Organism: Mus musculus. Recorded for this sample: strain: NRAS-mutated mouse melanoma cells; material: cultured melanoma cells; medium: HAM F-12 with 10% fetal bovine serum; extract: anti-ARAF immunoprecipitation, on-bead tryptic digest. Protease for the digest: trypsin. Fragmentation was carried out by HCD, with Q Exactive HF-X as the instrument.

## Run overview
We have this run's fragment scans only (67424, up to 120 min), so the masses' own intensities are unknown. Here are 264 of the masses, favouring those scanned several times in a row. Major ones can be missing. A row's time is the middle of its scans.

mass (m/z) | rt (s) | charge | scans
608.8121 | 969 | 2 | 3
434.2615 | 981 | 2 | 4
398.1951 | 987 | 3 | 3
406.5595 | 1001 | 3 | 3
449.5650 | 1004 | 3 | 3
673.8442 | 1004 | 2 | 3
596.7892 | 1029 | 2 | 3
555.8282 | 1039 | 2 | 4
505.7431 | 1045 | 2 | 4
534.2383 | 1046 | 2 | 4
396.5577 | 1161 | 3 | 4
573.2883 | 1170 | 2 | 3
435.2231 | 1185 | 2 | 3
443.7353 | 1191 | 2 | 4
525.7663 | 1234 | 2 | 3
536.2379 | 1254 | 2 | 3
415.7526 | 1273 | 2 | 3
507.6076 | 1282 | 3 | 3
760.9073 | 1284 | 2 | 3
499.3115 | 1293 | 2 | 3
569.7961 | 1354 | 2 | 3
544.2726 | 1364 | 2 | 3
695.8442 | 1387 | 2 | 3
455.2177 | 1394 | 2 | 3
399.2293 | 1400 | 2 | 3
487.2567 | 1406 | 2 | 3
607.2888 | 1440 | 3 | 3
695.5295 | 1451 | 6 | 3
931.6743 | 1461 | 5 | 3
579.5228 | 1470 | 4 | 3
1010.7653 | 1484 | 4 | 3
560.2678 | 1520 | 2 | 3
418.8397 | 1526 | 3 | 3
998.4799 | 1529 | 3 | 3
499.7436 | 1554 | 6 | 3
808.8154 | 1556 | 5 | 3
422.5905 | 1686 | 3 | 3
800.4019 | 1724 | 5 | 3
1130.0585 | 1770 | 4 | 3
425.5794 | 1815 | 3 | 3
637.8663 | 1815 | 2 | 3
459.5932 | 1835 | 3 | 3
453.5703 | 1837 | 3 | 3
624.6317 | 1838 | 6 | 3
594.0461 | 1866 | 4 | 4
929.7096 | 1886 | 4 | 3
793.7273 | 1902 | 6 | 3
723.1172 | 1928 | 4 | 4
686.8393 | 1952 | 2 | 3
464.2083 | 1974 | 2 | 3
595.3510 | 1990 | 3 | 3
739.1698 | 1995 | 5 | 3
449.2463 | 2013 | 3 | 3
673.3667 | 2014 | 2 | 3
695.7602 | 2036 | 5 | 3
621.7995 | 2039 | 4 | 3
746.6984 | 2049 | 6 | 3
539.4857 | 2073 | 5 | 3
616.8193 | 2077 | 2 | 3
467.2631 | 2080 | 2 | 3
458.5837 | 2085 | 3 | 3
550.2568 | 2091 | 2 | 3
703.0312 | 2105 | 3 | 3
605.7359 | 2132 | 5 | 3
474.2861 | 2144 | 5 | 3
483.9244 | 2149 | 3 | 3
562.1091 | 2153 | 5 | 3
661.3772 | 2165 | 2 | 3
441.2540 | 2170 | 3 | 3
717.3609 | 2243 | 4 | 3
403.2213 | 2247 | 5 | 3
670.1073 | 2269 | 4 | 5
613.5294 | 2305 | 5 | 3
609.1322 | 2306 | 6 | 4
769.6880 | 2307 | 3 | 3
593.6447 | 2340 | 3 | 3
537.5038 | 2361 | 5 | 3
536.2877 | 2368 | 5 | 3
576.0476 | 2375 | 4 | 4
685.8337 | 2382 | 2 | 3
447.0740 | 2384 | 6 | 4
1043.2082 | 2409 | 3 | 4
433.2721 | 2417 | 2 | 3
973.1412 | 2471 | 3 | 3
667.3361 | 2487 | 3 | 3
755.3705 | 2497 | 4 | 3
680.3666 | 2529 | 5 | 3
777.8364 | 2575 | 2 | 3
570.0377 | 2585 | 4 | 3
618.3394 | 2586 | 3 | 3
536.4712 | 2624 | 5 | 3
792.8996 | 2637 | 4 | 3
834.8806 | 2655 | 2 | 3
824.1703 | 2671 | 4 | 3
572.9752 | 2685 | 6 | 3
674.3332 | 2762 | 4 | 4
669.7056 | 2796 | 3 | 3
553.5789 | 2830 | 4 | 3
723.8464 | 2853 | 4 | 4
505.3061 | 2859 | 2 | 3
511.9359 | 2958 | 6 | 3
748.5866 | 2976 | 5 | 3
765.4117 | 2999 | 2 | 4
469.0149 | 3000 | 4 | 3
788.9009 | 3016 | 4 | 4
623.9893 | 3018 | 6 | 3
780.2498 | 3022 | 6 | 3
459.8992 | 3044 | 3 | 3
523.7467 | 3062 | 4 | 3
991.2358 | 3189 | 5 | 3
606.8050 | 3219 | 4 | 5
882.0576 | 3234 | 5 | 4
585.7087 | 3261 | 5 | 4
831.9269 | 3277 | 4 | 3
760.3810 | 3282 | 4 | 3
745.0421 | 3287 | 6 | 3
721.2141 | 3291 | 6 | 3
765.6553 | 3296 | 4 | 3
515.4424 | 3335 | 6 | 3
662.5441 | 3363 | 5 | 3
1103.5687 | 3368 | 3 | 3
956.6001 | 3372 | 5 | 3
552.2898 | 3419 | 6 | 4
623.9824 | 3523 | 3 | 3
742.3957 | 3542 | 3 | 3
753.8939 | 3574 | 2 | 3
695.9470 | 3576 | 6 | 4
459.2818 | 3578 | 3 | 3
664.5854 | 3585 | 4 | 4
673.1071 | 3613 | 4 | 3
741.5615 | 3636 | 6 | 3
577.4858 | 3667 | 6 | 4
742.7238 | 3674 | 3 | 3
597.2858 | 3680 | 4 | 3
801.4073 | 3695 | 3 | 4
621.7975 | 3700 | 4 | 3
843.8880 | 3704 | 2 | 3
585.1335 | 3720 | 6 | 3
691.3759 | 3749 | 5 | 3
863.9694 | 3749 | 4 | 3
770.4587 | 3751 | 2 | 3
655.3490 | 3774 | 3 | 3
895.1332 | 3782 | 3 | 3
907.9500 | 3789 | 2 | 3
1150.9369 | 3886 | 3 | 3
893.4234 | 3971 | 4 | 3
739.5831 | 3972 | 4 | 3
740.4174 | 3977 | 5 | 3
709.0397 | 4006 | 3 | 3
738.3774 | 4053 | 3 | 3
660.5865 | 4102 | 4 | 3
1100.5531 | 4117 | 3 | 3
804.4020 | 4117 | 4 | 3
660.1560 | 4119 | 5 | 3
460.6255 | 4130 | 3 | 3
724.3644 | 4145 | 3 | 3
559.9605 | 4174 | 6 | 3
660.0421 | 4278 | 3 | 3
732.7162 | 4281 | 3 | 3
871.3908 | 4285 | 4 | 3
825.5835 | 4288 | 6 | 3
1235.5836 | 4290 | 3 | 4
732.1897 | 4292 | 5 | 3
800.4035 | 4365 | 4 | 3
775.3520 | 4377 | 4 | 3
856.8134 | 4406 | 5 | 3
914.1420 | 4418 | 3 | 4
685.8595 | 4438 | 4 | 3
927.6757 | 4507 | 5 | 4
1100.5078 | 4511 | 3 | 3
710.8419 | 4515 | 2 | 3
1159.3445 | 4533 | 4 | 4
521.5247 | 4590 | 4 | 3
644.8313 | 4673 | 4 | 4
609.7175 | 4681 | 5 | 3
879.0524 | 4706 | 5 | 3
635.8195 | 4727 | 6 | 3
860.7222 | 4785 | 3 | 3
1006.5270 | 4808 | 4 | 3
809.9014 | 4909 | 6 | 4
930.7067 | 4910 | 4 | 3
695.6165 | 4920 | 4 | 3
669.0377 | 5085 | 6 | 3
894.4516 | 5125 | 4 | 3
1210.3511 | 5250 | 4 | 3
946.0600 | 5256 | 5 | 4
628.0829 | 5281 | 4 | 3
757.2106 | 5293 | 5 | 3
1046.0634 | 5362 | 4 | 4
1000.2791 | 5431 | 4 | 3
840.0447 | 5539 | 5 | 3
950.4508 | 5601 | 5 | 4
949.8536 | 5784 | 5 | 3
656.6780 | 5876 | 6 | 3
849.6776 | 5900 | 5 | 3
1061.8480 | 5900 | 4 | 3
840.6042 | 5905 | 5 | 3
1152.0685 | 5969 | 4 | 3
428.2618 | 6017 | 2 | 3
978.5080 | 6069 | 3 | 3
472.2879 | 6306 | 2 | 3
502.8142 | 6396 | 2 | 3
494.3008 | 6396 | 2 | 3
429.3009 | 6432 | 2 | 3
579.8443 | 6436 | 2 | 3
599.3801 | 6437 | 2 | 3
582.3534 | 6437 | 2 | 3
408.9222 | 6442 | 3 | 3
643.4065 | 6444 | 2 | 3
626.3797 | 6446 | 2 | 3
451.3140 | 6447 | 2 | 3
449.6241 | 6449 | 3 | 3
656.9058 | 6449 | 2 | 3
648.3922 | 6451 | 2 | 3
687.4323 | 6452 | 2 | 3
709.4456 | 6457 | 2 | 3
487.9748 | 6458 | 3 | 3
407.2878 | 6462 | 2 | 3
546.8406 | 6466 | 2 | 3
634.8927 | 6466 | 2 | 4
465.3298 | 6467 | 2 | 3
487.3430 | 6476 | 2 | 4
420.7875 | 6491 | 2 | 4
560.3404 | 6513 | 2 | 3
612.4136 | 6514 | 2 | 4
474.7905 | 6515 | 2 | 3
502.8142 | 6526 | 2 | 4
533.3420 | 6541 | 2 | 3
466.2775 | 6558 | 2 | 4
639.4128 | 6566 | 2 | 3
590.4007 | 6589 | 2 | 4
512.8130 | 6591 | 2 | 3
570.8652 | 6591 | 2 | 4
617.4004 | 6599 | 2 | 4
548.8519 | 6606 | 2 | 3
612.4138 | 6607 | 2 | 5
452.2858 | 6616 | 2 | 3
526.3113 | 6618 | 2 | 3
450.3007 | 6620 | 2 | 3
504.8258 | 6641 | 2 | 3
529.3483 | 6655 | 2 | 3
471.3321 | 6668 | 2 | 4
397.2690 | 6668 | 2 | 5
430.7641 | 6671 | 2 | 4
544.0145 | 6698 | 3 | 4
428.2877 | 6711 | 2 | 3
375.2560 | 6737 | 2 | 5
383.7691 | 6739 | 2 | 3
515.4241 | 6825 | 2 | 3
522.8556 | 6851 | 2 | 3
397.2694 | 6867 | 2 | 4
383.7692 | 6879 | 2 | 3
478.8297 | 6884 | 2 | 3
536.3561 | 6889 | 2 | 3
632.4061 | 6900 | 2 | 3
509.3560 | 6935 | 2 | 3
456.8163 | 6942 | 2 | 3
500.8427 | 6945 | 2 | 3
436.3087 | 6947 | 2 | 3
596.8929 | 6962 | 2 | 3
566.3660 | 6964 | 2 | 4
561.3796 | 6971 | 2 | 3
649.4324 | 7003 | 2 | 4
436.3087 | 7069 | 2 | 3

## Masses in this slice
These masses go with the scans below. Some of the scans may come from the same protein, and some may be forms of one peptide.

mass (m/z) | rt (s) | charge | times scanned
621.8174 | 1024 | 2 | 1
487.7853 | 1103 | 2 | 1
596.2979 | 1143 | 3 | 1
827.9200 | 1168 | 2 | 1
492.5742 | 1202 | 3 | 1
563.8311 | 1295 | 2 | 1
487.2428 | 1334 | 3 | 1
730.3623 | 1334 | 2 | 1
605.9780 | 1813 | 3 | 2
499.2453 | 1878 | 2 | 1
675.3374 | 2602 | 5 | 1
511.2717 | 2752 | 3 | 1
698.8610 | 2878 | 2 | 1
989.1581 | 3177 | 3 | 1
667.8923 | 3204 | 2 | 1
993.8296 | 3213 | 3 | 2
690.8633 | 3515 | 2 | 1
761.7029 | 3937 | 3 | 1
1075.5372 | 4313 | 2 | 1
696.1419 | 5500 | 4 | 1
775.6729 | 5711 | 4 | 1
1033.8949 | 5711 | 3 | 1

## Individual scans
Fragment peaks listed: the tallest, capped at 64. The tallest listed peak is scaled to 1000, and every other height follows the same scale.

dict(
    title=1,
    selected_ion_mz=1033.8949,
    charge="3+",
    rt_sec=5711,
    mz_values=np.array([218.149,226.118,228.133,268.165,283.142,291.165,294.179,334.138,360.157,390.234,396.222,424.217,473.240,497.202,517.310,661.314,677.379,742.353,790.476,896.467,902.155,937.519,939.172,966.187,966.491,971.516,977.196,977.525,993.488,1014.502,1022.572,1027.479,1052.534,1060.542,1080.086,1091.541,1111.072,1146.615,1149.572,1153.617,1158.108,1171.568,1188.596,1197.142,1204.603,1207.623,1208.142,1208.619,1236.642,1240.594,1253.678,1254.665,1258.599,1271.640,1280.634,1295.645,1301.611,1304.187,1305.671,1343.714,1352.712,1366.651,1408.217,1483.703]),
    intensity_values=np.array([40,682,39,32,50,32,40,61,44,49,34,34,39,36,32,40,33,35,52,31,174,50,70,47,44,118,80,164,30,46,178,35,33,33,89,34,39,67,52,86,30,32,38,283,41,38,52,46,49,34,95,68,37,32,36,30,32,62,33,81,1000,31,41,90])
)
Peak identities: y25(2+) (1352.712), internal PQ (226.118), y22(2+) (1197.142), y19(2+) (1022.572), y27(3+) 13C (977.525), y23(2+) (1253.678), y20(2+) (1080.086), y21(2+) (1153.617), y25-18(2+) (1343.714), y27(3+) (977.196), b21-18(2+) (1146.615), y24(2+) (1304.187), y8 (790.476), y17(2+) (937.519), y4 (390.234), b12-18 (1208.619), internal PTISFD (661.314), b4 (396.222), internal PQPT (424.217), y7 (677.379), b3 (268.165), y3 (291.165)
Top hit: GLPQPTISFDGIYANVRMVHILTSVVGSK, probability 90%

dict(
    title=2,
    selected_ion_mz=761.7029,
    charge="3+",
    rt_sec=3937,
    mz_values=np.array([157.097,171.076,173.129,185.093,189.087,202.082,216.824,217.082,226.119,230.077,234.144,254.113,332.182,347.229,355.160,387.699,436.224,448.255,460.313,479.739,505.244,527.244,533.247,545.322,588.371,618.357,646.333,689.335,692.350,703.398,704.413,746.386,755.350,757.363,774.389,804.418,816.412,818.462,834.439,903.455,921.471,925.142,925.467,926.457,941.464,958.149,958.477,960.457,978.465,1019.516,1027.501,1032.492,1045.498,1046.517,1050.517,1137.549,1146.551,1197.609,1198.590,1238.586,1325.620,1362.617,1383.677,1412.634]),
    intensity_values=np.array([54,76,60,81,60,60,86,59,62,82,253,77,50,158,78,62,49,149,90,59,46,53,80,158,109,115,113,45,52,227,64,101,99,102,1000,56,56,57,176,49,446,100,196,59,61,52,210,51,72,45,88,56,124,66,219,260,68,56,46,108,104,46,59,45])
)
Peak identities: b6 (774.389), y8 (921.471), y10 (1137.549), y2 (234.144), y6 (703.398), y9 (1050.517), b8 (958.477), y7 (834.439), y3 (347.229), internal FRLQ (545.322), b9 (1045.498), b5 (646.333), y5 (588.371), y11 (1238.586), y12 (1325.620), b6-17 (757.363), y14(2+) (755.350), y4 (460.313), y18(2+) (1027.501), b2 (230.077), internal PS (185.093), b4 (533.247), internal ST-18 (171.076), b10 (1146.551), internal QP (226.119), b6(2+) (387.699), internal ST (189.087), a2 (202.082), internal SE (217.082), b8(2+) (479.739), y9-18 (1032.492), internal PS-28 (157.097), b7(2+) (436.224), y8-18 (903.455), b12 (1362.617)
Top hit: NDFRLQPSSTSESMDQLLSK, probability 99%

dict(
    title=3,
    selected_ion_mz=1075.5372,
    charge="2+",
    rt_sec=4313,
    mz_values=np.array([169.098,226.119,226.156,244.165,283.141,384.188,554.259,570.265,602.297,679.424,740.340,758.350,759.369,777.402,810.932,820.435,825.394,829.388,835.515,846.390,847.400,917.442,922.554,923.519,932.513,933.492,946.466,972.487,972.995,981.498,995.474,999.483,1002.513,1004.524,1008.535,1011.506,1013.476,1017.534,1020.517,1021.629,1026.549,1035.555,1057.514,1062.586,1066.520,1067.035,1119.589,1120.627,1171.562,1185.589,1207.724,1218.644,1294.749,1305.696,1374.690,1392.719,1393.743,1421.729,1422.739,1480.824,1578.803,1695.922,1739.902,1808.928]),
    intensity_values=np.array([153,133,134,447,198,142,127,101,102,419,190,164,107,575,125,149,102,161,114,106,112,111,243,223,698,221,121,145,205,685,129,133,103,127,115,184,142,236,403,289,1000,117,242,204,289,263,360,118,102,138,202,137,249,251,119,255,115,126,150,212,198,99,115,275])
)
Peak identities: p-98(2+) (1026.549), y19-98(2+) (932.513), y19(2+) (981.498), y6 (777.402), y2 (244.165), y6-98 (679.424), y9 (1020.517), y10 (1119.589), p-18(2+) (1066.520), y10-98 (1021.629), b19-98 (1808.928), p-17(2+) (1067.035), y13 (1392.719), y12 (1305.696), y13-98 (1294.749), y9-98 (922.554), y8 (933.492), y14-98 (1480.824), y19-17(2+) (972.995), y12-98 (1207.724), y14 (1578.803), internal PAGG (283.141), b8-18 (740.340), b8 (758.350), internal PA (169.098), y19-18(2+) (972.487), internal PAGGT (384.188), b11-18 (1013.476), y11 (1218.644), y2-18 (226.156), internal PAG (226.119), b7-18 (554.259), y13-18 (1374.690), b18 (1739.902), y8-98 (835.515), y9-18 (1002.513), internal PAGGTW (570.265), y17-98 (1695.922)
Top hit: TSPAGGTWSSVVSGVPRLS[Phospho]PK, probability 98%

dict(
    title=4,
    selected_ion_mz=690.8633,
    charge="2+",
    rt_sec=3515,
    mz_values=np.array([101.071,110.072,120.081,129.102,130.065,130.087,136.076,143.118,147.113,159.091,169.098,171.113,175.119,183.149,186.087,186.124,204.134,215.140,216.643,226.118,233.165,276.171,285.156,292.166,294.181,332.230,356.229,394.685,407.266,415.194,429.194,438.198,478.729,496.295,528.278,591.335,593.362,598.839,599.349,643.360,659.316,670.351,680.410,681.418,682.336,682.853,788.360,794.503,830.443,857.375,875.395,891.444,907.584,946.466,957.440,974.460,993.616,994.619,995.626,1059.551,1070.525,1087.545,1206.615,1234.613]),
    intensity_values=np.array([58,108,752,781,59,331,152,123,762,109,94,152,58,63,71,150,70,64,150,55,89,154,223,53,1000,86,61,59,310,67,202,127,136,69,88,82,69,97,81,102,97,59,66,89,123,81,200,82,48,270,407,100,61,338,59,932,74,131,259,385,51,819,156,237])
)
Peak identities: y2 (294.181), b8 (974.460), b9 (1087.545), y1-18 (129.102), y1 (147.113), F immonium (120.081), b7 (875.395), a9 (1059.551), a8 (946.466), y1-17 (130.087), y3 (407.266), b7-18 (857.375), b10 (1234.613), b7-18(2+) (429.194), b6 (788.360), y10-18 (1206.615), y2-18 (276.171), b8-18(2+) (478.729), b7(2+) (438.198), b5 (659.316), b4 (528.278), y5 (593.362), b3 (415.194), b6(2+) (394.685), b8-17 (957.440), b9-17 (1070.525)
Top hit: REEIMESVLFK, probability 99%

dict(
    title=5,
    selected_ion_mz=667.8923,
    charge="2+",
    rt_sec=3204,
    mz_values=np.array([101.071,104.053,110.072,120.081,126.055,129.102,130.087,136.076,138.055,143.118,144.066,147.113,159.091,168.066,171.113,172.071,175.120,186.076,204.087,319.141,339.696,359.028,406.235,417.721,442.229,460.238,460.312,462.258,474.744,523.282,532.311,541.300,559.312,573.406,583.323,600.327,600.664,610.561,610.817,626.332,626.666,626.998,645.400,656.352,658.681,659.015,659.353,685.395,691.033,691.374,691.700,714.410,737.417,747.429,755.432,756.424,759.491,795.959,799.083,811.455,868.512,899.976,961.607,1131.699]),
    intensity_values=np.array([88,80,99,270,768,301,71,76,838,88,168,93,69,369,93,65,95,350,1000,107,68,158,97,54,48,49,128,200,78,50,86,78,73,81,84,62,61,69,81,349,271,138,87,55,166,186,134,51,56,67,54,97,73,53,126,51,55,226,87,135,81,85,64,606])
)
Peak identities: oxonium HexNAc (204.087), oxonium HexNAc fragment (138.055), Y0 (1131.699), oxonium HexNAc-2H2O (168.066), oxonium HexNAc-H2O (186.076), y1-18 (129.102), oxonium HexNAc fragment (144.066), y4 (460.312), b8-18 (755.432), b2 (171.113), y1 (147.113), a2 (143.118), b9-18 (868.512), y5 (573.406), b6-18 (541.300), b6 (559.312), y1-17 (130.087), y9 (961.607), y7 (759.491), b5 (460.238), b5-18 (442.229)
Top hit: VATTSVITIVK with O-linked sugar of composition HexNAc1 (+203.079 Da) (unlocalised), probability 90%

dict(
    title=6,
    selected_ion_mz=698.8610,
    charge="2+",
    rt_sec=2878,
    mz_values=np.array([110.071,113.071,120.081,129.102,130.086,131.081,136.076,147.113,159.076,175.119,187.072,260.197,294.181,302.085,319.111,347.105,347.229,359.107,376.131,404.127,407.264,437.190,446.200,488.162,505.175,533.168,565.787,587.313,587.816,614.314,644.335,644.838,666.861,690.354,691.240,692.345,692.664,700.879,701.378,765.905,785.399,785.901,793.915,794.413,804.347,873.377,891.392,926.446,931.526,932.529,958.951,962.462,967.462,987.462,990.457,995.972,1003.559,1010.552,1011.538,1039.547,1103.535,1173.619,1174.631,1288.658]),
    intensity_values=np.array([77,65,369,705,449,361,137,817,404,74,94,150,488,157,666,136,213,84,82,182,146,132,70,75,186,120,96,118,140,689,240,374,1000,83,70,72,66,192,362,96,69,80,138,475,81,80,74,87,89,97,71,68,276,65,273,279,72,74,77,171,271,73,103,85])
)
Compared with scan 4, the neutral mass is about 16.00 Da heavier. Recurring here: that scan's y1, y2 and y3. Shifted by that mass, divided by the ion's charge: scan 4's b6 to 804.347, b7 to 891.392, b7(2+) to 446.200, b8 to 990.457, b9 to 1103.535.
Peak identities: p-64(2+) (666.861), y1 (147.113), y1-18 (129.102), y2 (294.181), y1-17 (130.086), F immonium (120.081), b8 (990.457), b9 (1103.535), b9-64 (1039.547), y3 (407.264), b7-18(2+) (437.190), p-17(2+) (690.354), b6 (804.347), b7-18 (873.377), b7 (891.392), b7(2+) (446.200), a8 (962.462)
Top hit: REEIM[Oxidation]ESVLFK, probability 99%

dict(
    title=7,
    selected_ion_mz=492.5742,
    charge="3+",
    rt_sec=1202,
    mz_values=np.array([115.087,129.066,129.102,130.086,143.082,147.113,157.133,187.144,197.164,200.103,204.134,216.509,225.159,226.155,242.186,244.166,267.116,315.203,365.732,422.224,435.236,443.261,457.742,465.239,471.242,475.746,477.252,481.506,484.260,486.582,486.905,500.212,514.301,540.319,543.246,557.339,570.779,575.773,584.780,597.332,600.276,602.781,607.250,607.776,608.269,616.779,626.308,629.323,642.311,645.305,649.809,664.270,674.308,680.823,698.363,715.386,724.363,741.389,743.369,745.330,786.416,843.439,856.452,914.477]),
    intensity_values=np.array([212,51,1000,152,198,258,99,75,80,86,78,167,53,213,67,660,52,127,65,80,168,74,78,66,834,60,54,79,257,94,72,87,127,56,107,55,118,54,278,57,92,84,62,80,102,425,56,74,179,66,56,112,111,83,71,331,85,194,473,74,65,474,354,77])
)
Peak identities: y1-18 (129.102), p-64(3+) (471.242), y2 (244.166), b11(2+) (616.779), y6 (715.386), y1 (147.113), y2-18 (226.155), y8(2+) (435.236), y1-17 (130.086), b6 (664.270), b11-17(2+) (608.269), b6-64 (600.276), b11-18(2+) (607.776), y6-17 (698.363), b5 (607.250)
Top hit: RM[Oxidation]SSEGPPRMSPK, probability 90%
Another precursor seems to contribute: KLNDAQAPK/2 at m/z 492.78, with b2 (242.186), y3 (315.203), y4 (443.261), y5 (514.301), y6 (629.323), b7 (741.389), y7 (743.369), y8 (856.452)

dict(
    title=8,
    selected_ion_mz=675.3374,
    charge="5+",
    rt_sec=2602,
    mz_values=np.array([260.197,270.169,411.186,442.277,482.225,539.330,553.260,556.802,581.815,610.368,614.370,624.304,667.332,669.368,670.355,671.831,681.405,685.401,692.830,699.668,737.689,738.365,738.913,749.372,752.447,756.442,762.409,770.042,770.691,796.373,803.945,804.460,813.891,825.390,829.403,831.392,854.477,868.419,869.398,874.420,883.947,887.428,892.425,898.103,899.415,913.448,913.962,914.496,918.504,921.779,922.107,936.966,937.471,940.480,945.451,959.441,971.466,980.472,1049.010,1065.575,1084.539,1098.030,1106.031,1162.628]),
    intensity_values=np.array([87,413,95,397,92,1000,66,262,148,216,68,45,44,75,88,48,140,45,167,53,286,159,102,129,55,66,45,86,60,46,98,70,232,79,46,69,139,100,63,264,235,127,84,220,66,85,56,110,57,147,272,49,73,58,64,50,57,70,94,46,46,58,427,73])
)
Peak identities: y5 (539.330), b21(2+) (1106.031), y5(2+) (270.169), y4 (442.277), b21(3+) (737.689), b27(3+) 13C (922.107), b25(3+) (874.420), b16(2+) (813.891), b26(3+) (898.103), y6 (610.368), b14(2+) (692.830), y12(2+) (581.815), b27(3+) (921.779), y7 (681.405), b15(2+) (749.372), b17(2+) (887.428), internal PPSE (411.186), b20(2+) (1049.010), internal PPSEA (482.225), b22(3+) (770.042), y12 (1162.628), b18(2+) 13C (937.471), b19(2+) (980.472), b24(3+) (831.392), internal PPSEAA (553.260), b28(3+) (945.451), b19-18(2+) (971.466), y8 (752.447), b20(3+) (699.668), b18(2+) (936.966), y11 (1065.575)
Top hit: NHRVSAGRGSMSSGLEFVSHNPPSEAAAPPVAR, probability 90%

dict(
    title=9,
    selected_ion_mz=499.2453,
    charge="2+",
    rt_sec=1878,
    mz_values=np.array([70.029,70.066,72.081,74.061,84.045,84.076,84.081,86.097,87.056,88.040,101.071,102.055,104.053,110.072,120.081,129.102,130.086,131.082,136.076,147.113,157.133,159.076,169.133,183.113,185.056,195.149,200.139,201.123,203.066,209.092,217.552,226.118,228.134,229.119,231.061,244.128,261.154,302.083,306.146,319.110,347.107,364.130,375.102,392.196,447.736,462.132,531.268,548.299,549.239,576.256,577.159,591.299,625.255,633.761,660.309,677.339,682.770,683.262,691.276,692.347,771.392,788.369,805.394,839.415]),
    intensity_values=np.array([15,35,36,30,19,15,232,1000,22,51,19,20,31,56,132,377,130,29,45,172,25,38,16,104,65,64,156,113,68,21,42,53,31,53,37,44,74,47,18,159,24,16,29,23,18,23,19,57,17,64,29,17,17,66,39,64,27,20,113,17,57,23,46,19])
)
Peak identities: y1-18 (129.102), K-17 immonium (84.081), y1 (147.113), F immonium (120.081), y1-17 (130.086), b2 (159.076), V immonium (72.081), a1 (74.061), a2 (131.082), E immonium (102.055), E-18 immonium (84.045), y7 (839.415), b3 (306.146), y5 (591.299), y6 (692.347)
Top hit: TGFTESVEK, probability 90%

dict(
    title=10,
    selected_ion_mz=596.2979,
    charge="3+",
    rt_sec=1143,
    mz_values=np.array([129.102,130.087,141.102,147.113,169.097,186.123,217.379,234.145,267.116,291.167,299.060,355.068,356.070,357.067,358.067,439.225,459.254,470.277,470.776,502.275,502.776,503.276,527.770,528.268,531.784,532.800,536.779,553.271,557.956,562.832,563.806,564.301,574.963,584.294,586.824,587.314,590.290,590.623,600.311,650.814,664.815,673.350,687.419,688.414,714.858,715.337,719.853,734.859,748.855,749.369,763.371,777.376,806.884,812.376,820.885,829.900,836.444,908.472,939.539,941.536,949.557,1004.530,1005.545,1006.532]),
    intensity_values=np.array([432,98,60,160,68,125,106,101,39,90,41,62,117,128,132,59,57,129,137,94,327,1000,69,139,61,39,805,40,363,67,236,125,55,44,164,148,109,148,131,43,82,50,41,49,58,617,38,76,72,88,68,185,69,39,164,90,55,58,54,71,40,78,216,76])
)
Peak identities: y10(2+) (536.779), b6 (715.337), y1-18 (129.102), y15(3+) (557.956), b14(2+) (777.376), b15(2+) (820.885), y1 (147.113), p-17(3+) (590.623), b5 (600.311), p-18(3+) (590.290), y2 (234.145), y1-17 (130.087), y3 (291.167), b11(2+) (664.815), b13(2+) (748.855), y10-18(2+) (527.770), y13(2+) (714.858), y5 (459.254), b15-17(2+) (812.376)
Top hit: DSRLQDQRQNSPAGSK, probability 99%

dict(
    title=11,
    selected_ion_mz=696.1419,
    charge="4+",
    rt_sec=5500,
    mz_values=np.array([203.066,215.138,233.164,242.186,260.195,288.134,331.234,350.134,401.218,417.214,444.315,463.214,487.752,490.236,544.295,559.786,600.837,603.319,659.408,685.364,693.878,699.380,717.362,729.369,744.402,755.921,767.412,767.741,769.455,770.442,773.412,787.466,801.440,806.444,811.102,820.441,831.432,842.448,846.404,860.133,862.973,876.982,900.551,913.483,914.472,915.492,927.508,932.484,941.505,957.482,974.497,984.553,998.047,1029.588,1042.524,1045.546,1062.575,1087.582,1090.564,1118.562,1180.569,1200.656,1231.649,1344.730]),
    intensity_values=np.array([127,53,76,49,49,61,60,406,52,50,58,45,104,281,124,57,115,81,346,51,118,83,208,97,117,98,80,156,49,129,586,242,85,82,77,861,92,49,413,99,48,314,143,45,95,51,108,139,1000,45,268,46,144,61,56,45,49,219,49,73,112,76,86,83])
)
Peak identities: b16(2+) (941.505), b14(2+) (820.441), y6 (659.408), b15(2+) (876.982), y7 (787.466), b17(2+) (998.047), y8 (900.551), y7-17 (770.442), b13(2+) (755.921), b12(2+) (699.380), y9 (1029.588), y3 (331.234), y4 (444.315), internal IT (215.138), y2-18 (242.186), y7-18 (769.455), y2 (260.195)
Top hit: SEITELRRNVQALEIELQSQLALK, probability 90%

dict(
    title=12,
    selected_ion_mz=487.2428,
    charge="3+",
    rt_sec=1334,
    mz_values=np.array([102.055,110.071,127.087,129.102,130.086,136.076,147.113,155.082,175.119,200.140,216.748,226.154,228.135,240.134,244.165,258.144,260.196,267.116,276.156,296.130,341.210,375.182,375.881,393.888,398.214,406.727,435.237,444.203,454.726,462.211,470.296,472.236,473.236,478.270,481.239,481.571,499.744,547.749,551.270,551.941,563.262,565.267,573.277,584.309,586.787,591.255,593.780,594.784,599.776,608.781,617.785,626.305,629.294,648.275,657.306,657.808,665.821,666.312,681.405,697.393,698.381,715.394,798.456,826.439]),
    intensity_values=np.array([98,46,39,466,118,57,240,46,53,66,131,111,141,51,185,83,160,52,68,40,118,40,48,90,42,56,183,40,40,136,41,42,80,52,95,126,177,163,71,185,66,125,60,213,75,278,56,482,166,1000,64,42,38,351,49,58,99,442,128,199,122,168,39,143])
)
Compared with scan 7, this peptide measures about 15.99 Da lighter. Recurring here: scan 7's y1, y2, y6 and y8(2+). Moved by the same mass, divided by the ion's charge: scan 7's b5 to 591.255, b6 to 648.275, b11(2+) to 608.781.
Peak identities: b11(2+) (608.781), y1-18 (129.102), b6 (648.275), b5 (591.255), y1 (147.113), y2 (244.165), y8(2+) (435.237), b9(2+) (499.744), y6 (715.394), b11-18(2+) (599.776), b4 (462.211), p-17(3+) (481.571), b10(2+) (565.267), y1-17 (130.086), y2-18 (226.154), E immonium (102.055), p-18(3+) (481.239), y11(2+) (586.787), a5 (563.262), b12(2+) 13C (657.808), y7(2+) (406.727), b12(2+) (657.306), internal GP (155.082), internal PRMS (472.236), y7-17(2+) (398.214), b5(2+) (296.130), b4-18 (444.203), b3 (375.182), internal GP-28 (127.087)
Top hit: RMSSEGPPRMSPK, probability 99%

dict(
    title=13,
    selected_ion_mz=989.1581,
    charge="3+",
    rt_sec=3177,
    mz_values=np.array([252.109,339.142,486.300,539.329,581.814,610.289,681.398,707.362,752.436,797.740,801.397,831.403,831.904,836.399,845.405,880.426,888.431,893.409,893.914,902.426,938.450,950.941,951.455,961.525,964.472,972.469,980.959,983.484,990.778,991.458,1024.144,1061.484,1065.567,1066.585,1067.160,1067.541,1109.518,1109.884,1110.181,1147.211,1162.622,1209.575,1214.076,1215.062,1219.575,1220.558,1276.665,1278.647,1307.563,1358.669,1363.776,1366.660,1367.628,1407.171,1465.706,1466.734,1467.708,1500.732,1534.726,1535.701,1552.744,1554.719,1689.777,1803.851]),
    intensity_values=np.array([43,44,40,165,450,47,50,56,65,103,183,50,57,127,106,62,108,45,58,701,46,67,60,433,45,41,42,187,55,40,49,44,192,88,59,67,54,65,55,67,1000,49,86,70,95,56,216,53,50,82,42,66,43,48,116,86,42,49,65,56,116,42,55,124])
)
Relative to scan 8, the neutral mass is about 407.20 Da lighter. The peaks in common include scan 8's y5, y7, y8, y11, y12 and y12(2+). Shifted by that mass, divided by the ion's charge: scan 8's b16(2+) to 610.289 (b13(2+) here), b20(2+) to 845.405 (b17(2+) here), b21(2+) to 902.426 (b18(2+) here).
Peak identities: y12 (1162.622), b18(2+) (902.426), y12(2+) (581.814), y13 (1276.665), y11 (1065.567), p-17(3+) (983.484), y5 (539.329), b17-18(2+) (836.399), b18 (1803.851), b16 (1552.744), b15 (1465.706), b17(2+) (845.405), b13 (1219.575), b25(2+) (1214.076), b19(2+) (950.941), b14 (1366.660), y8 (752.436), b16-18 (1534.726), b18-17(2+) (893.914), b16-17 (1535.701), y14(2+) (707.362), b17 (1689.777), y7 (681.398), y15 (1500.732), b13(2+) (610.289), b18-18(2+) (893.409), internal SHN (339.142), internal HN (252.109)
Top hit: VSAGRGSMSSGLEFVSHNPPSEAAAPPVAR, probability 90%

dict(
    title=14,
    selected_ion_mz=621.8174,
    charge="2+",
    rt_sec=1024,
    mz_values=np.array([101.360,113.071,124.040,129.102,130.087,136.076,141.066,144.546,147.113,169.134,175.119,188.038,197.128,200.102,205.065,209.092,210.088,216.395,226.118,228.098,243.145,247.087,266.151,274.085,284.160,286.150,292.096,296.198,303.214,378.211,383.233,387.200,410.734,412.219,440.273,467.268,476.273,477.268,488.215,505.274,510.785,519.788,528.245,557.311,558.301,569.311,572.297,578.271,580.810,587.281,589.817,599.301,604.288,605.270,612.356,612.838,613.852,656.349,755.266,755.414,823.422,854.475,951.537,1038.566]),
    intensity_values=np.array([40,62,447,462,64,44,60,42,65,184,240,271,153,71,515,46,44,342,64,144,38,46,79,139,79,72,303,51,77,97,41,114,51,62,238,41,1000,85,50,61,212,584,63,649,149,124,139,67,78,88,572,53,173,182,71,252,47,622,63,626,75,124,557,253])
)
Peak identities: y8(2+) (476.273), y6 (755.414), y5 (656.349), y9(2+) (519.788), p-64(2+) (589.817), y8 (951.537), b2 (205.065), y1-18 (129.102), b3 (292.096), y9 (1038.566), y3 (440.273), y9-18(2+) (510.785), internal PV-28 (169.134), internal PV (197.128), b3-64 (228.098), b3-18 (274.085), y7 (854.475), y4 (569.311), y6(2+) (378.211), b6 (587.281), internal SPV-18 (266.151), internal SPV (284.160), y2 (303.214), y1 (147.113), y1-17 (130.087), b2-64 (141.066), internal PVV (296.198), b5 (488.215), y8-18(2+) (467.268)
Top hit: GM[Oxidation]SPVVSEHRK, probability 99%

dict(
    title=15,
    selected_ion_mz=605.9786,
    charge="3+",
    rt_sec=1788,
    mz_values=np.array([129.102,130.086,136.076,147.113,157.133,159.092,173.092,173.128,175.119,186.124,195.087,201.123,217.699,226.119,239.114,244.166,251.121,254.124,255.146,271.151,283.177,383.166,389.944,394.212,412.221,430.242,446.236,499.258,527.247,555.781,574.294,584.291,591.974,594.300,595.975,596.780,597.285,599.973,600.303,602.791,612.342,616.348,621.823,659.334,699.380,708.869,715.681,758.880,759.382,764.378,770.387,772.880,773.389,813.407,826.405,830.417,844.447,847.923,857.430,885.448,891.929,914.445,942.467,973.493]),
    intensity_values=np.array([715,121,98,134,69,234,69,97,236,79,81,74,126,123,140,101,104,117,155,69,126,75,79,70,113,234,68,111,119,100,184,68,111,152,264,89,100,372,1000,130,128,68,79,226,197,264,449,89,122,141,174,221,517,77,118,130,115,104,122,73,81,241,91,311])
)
Peak identities: p-17(3+) (600.303), y14(2+) (773.389), p-18(3+) (599.973), y13(2+) (708.869), y9-17 (914.445), y1 (175.119), W immonium (159.092), y12(2+) (659.334), b14(2+) (772.880), b6 (699.380), y5 (574.294), y7-17 (770.387), y2-17 (255.146), b14-17(2+) (764.378), y11(2+) (602.791), b5 (612.342), y8-17 (857.430), b2-17 (254.124), b4 (499.258), internal LS-28 (173.128), b8 (942.467), b11(2+) (621.823), b3-17 (383.166), internal LS (201.123), b7 (885.448), y7(2+) (394.212), b2 (271.151), y4 (446.236)
Top hit: NREVLSWGSGRQSSPR, probability 99%

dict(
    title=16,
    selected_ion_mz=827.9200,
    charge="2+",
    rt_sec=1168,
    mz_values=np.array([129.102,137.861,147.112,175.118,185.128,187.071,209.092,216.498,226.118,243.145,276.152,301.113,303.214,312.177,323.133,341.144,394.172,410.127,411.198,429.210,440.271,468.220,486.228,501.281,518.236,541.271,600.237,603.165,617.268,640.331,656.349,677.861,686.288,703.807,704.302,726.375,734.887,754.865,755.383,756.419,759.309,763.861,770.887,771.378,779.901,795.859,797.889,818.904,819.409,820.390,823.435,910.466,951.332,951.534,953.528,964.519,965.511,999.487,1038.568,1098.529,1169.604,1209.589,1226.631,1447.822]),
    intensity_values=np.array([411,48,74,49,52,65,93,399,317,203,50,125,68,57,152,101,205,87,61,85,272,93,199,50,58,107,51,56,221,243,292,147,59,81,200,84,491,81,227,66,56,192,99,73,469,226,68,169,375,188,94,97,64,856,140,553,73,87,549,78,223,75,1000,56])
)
Against scan 14, the neutral mass is about 412.21 Da heavier. The peaks in common include that scan's y1, y2, y3, y5, y8 and y9. Moved by the same mass: that scan's b2 to 617.268 (b6 here), b3 to 704.302 (b7 here), b6 to 999.487 (b10 here).
Peak identities: y11 (1226.631), y8 (951.534), y9 (1038.568), y13(2+) (734.887), y1-18 (129.102), p-17(2+) (819.409), y5 (656.349), y3 (440.271), y10 (1169.604), b6 (617.268), internal NK (243.145), b7 (704.302), b5 (486.228), p-18(2+) (818.904), y12(2+) (677.861), b3 (301.113), b5-18 (468.220), b10 (999.487), b4 (429.210), y13-17(2+) (726.375), b14(2+) (754.865), y11-17 (1209.589), y1 (147.112), y2 (303.214), b2 (187.071), b4-18 (411.198), b7-18 (686.288), b6-17 (600.237)
Top hit: ADNKGMSPVVSEHRK, probability 99%

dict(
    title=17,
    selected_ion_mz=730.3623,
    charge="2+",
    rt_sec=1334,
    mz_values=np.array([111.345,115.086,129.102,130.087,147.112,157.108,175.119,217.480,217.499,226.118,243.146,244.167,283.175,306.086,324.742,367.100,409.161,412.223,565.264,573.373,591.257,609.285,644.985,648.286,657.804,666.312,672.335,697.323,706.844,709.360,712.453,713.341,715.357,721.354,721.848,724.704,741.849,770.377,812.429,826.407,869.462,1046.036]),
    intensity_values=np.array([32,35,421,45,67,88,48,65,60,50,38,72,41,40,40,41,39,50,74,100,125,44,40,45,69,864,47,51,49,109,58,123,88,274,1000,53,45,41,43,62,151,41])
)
The same neutral mass as scan 12, in a different charge state and at about the same time. Recurring here: scan 12's b5, b6, b10(2+), y1 and y2.
Peak identities: p-17(2+) (721.848), y1-18 (129.102), p-18(2+) (721.354), y8 (869.462), b5 (591.257), b10(2+) (565.264), y2 (244.167), y1 (147.112), y1-17 (130.087), b6 (648.286), y7 (812.429)
Top hit: RMSSEGPPRMSPK, probability 90%

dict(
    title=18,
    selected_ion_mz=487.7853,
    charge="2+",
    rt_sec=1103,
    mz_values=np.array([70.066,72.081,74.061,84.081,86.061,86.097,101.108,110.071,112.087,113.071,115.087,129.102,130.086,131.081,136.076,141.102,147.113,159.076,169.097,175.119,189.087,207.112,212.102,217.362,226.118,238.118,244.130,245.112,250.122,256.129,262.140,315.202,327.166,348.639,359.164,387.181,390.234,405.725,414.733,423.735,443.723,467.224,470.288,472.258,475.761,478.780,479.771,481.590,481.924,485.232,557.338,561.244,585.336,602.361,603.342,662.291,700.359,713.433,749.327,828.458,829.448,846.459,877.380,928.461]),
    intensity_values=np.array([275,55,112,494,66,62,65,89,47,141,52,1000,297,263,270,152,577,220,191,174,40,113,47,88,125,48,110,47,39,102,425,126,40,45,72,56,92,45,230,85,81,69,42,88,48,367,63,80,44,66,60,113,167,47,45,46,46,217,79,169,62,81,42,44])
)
Peak identities: y1-18 (129.102), y1 (147.113), K-17 immonium (84.081), y2 (262.140), p-18(2+) (478.780), y1-17 (130.086), b7(2+) (414.733), b6 (713.433), b7 (828.458), b5 (585.336), y2-18 (244.130), y3 (390.234), b3 (359.164), K immonium (101.108), L/I immonium (86.097), a5 (557.338), y2-17 (245.112), R-17 immonium (112.087), b7-18(2+) (405.725)
Top hit: SRDLIKDK, probability 98%

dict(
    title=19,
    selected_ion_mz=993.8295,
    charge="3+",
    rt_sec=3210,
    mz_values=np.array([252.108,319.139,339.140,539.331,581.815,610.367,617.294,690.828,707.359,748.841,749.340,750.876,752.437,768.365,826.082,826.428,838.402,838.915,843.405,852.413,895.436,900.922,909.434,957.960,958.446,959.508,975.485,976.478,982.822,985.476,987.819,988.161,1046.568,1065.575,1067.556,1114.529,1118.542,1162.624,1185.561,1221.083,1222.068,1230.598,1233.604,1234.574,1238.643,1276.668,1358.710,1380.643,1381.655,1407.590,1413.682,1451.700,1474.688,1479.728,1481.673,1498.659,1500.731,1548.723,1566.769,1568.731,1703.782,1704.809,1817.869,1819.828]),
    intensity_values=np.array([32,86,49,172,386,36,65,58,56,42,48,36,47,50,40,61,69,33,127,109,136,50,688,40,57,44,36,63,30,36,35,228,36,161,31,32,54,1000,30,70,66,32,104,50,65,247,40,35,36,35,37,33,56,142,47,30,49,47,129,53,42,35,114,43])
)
Peak identities: y12 (1162.624), b18(2+) (909.434), y12(2+) (581.815), y13 (1276.668), p-17(3+) (988.161), y5 (539.331), y11 (1065.575), b15 (1479.728), b16 (1566.769), b17-18(2+) (843.405), b18 (1817.869), b17(2+) (852.413), b13 (1233.604), b25(2+) (1221.083), b13(2+) (617.294), b14(2+) (690.828), y14(2+) (707.359), b18-17(2+) (900.922), internal SHN (339.140), y15 (1500.731), y8 (752.437), b16-18 (1548.723), b19(2+) (957.960), y6 (610.367), b14 13C (1381.655), y15(2+) (750.876), p-18(3+) (987.819), b14 (1380.643), internal HN (252.108), b22(2+) (1114.529), b24(2+) (1185.561)
Top hit: VSAGR[Methyl]GSMSSGLEFVSHNPPSEAAAPPVAR, probability 30%; something unlisted, probability 70%

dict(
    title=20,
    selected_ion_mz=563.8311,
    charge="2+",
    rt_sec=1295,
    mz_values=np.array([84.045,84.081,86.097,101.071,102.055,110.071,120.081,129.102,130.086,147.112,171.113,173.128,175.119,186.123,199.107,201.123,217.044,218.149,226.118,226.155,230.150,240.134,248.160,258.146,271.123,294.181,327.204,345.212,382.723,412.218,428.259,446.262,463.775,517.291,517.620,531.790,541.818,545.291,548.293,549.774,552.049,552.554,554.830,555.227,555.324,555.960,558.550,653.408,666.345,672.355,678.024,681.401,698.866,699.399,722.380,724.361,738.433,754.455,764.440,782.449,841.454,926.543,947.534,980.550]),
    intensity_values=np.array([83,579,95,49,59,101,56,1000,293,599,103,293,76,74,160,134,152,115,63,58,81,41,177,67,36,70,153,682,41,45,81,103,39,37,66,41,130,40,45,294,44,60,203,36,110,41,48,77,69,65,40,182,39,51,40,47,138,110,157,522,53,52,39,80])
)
Peak identities: y1-18 (129.102), y3 (345.212), y1 (147.112), K-17 immonium (84.081), b8 (782.449), y1-17 (130.086), a2 (173.128), p-18(2+) (554.830), b7 (681.401), y2 (248.160), internal TP (199.107), b8-18 (764.440), y3-18 (327.204), b2 (201.123), a8 (754.455), internal VA (171.113), y4 (446.262), y2-18 (230.150), b4 (428.259), b10 (980.550), a7 (653.408), y9 (926.543), y7 (699.399), b8-18(2+) (382.723), y9(2+) (463.775)
Top hit: TVARGPVTPTK, probability 99%

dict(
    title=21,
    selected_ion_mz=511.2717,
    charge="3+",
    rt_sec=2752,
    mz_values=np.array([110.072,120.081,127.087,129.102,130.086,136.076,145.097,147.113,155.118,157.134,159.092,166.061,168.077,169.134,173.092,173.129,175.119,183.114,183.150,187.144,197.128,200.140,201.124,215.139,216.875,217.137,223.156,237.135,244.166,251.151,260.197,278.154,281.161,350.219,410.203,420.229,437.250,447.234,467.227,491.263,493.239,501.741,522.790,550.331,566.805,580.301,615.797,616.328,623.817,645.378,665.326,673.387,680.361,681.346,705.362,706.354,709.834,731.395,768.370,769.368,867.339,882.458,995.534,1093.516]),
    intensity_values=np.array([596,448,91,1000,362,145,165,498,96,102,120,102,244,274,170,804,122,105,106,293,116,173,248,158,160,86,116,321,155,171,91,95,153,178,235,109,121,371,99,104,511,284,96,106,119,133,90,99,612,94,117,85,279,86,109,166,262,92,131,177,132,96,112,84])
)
Peak identities: y1-18 (129.102), y10(2+) (623.817), y1 (147.113), y1-17 (130.086), y11(2+) (680.361), b2 (173.092), a2 (145.097), y9(2+) (580.301), y8(2+) (522.790), y2 (260.197)
Top hit: ATISDEEIERQLK, probability 99%

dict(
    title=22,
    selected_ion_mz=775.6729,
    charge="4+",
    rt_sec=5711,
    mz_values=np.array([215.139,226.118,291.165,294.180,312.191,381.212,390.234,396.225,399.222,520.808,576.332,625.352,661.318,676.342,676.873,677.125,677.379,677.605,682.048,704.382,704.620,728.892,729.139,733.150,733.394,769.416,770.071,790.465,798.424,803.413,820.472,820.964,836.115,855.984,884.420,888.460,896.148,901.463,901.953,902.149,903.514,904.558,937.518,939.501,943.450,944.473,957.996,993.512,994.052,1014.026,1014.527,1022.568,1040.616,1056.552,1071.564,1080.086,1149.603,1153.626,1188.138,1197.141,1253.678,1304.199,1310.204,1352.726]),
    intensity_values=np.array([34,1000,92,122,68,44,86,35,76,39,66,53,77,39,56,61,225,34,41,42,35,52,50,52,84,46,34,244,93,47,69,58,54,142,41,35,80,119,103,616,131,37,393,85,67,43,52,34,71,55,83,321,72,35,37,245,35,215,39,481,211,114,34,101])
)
The same neutral mass as scan 1, at another charge and at about the same time. Recurring here: that scan's y17(2+), y19(2+), y20(2+), y21(2+), y22(2+), y23(2+), y24(2+) and y25(2+).
Peak identities: internal PQ (226.118), y25(3+) (902.149), y22(2+) (1197.141), y17(2+) (937.518), y19(2+) (1022.568), y20(2+) (1080.086), y8 (790.465), y7 (677.379), y21(2+) (1153.626), y23(2+) (1253.678), y16(2+) (855.984), internal PTI-18 (294.180), y24(2+) (1304.199), y25(2+) (1352.726), y22(3+) (798.424), y3 (291.165), y4 (390.234), internal PTISFD (661.318), internal PTIS (399.222), y10 (1040.616), y18(2+) (994.052), y15(2+) (820.472), internal PTI (312.191), y6 (576.332), y23(3+) (836.115), y17(3+) (625.352), y21(3+) (769.416), y19(3+) (682.048), y22-18(2+) (1188.138), y10(2+) (520.808), y20-17(2+) (1071.564), b10 (1056.552), b4 (396.225), internal TI (215.139)
Top hit: GLPQPTISFDGIYANVRMVHILTSVVGSK, probability 99%

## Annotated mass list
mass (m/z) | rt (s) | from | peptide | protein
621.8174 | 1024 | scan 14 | GM[Oxidation]SPVVSEHRK | Atxn2
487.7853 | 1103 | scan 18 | SRDLIKDK | Atxn2
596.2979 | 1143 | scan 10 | DSRLQDQRQNSPAGSK | Atxn2
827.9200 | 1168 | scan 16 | ADNKGMSPVVSEHRK | Atxn2
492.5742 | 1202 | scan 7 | RM[Oxidation]SSEGPPRMSPK | Atxn2
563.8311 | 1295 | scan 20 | TVARGPVTPTK | Mafk
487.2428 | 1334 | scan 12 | RMSSEGPPRMSPK | Atxn2
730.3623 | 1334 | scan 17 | RMSSEGPPRMSPK | Atxn2
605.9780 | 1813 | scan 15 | NREVLSWGSGRQSSPR | Atxn2
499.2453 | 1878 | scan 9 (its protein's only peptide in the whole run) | TGFTESVEK | Pcm1 (rests on one peptide)
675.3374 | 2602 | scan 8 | NHRVSAGRGSMSSGLEFVSHNPPSEAAAPPVAR | Atxn2
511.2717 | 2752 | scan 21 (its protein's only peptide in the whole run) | ATISDEEIERQLK | Chmp2b (rests on one peptide)
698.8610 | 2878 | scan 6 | REEIM[Oxidation]ESVLFK | Atxn2
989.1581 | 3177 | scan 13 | VSAGRGSMSSGLEFVSHNPPSEAAAPPVAR | Atxn2
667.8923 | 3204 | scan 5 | VATTSVITIVK, carrying O-linked sugar of composition HexNAc1 (+203.079 Da) at an undetermined site | Mafk
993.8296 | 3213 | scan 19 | VSAGR[Methyl]GSMSSGLEFVSHNPPSEAAAPPVAR (only a guess) | Atxn2, if the peptide is right
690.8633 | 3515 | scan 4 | REEIMESVLFK | Atxn2
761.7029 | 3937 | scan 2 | NDFRLQPSSTSESMDQLLSK | Atxn2
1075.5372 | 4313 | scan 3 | TSPAGGTWSSVVSGVPRLS[Phospho]PK | Atxn2
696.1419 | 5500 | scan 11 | SEITELRRNVQALEIELQSQLALK | KRT10 of Homo sapiens (or a close relative), a contaminant
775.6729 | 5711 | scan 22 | GLPQPTISFDGIYANVRMVHILTSVVGSK | Atxn2
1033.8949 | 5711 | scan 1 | GLPQPTISFDGIYANVRMVHILTSVVGSK | Atxn2

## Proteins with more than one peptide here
- Scans 1, 2, 3, 4, 6, 7, 8, 10, 12, 13, 14, 15, 16, 17, 18 and 22: 12 peptides of Ataxin-2 (Atxn2, O70305). These scans cover residues 221-249, 291-301, 469-484, 583-595, 602-655, 717-732, 747-761, 771-790 and 797-804 of its 1285 residues. Scan 19 may belong here too.
- Scans 5 and 20: 2 peptides of Transcription factor MafK (Mafk, Q61827). These scans cover residues 120-141 of its 156 residues.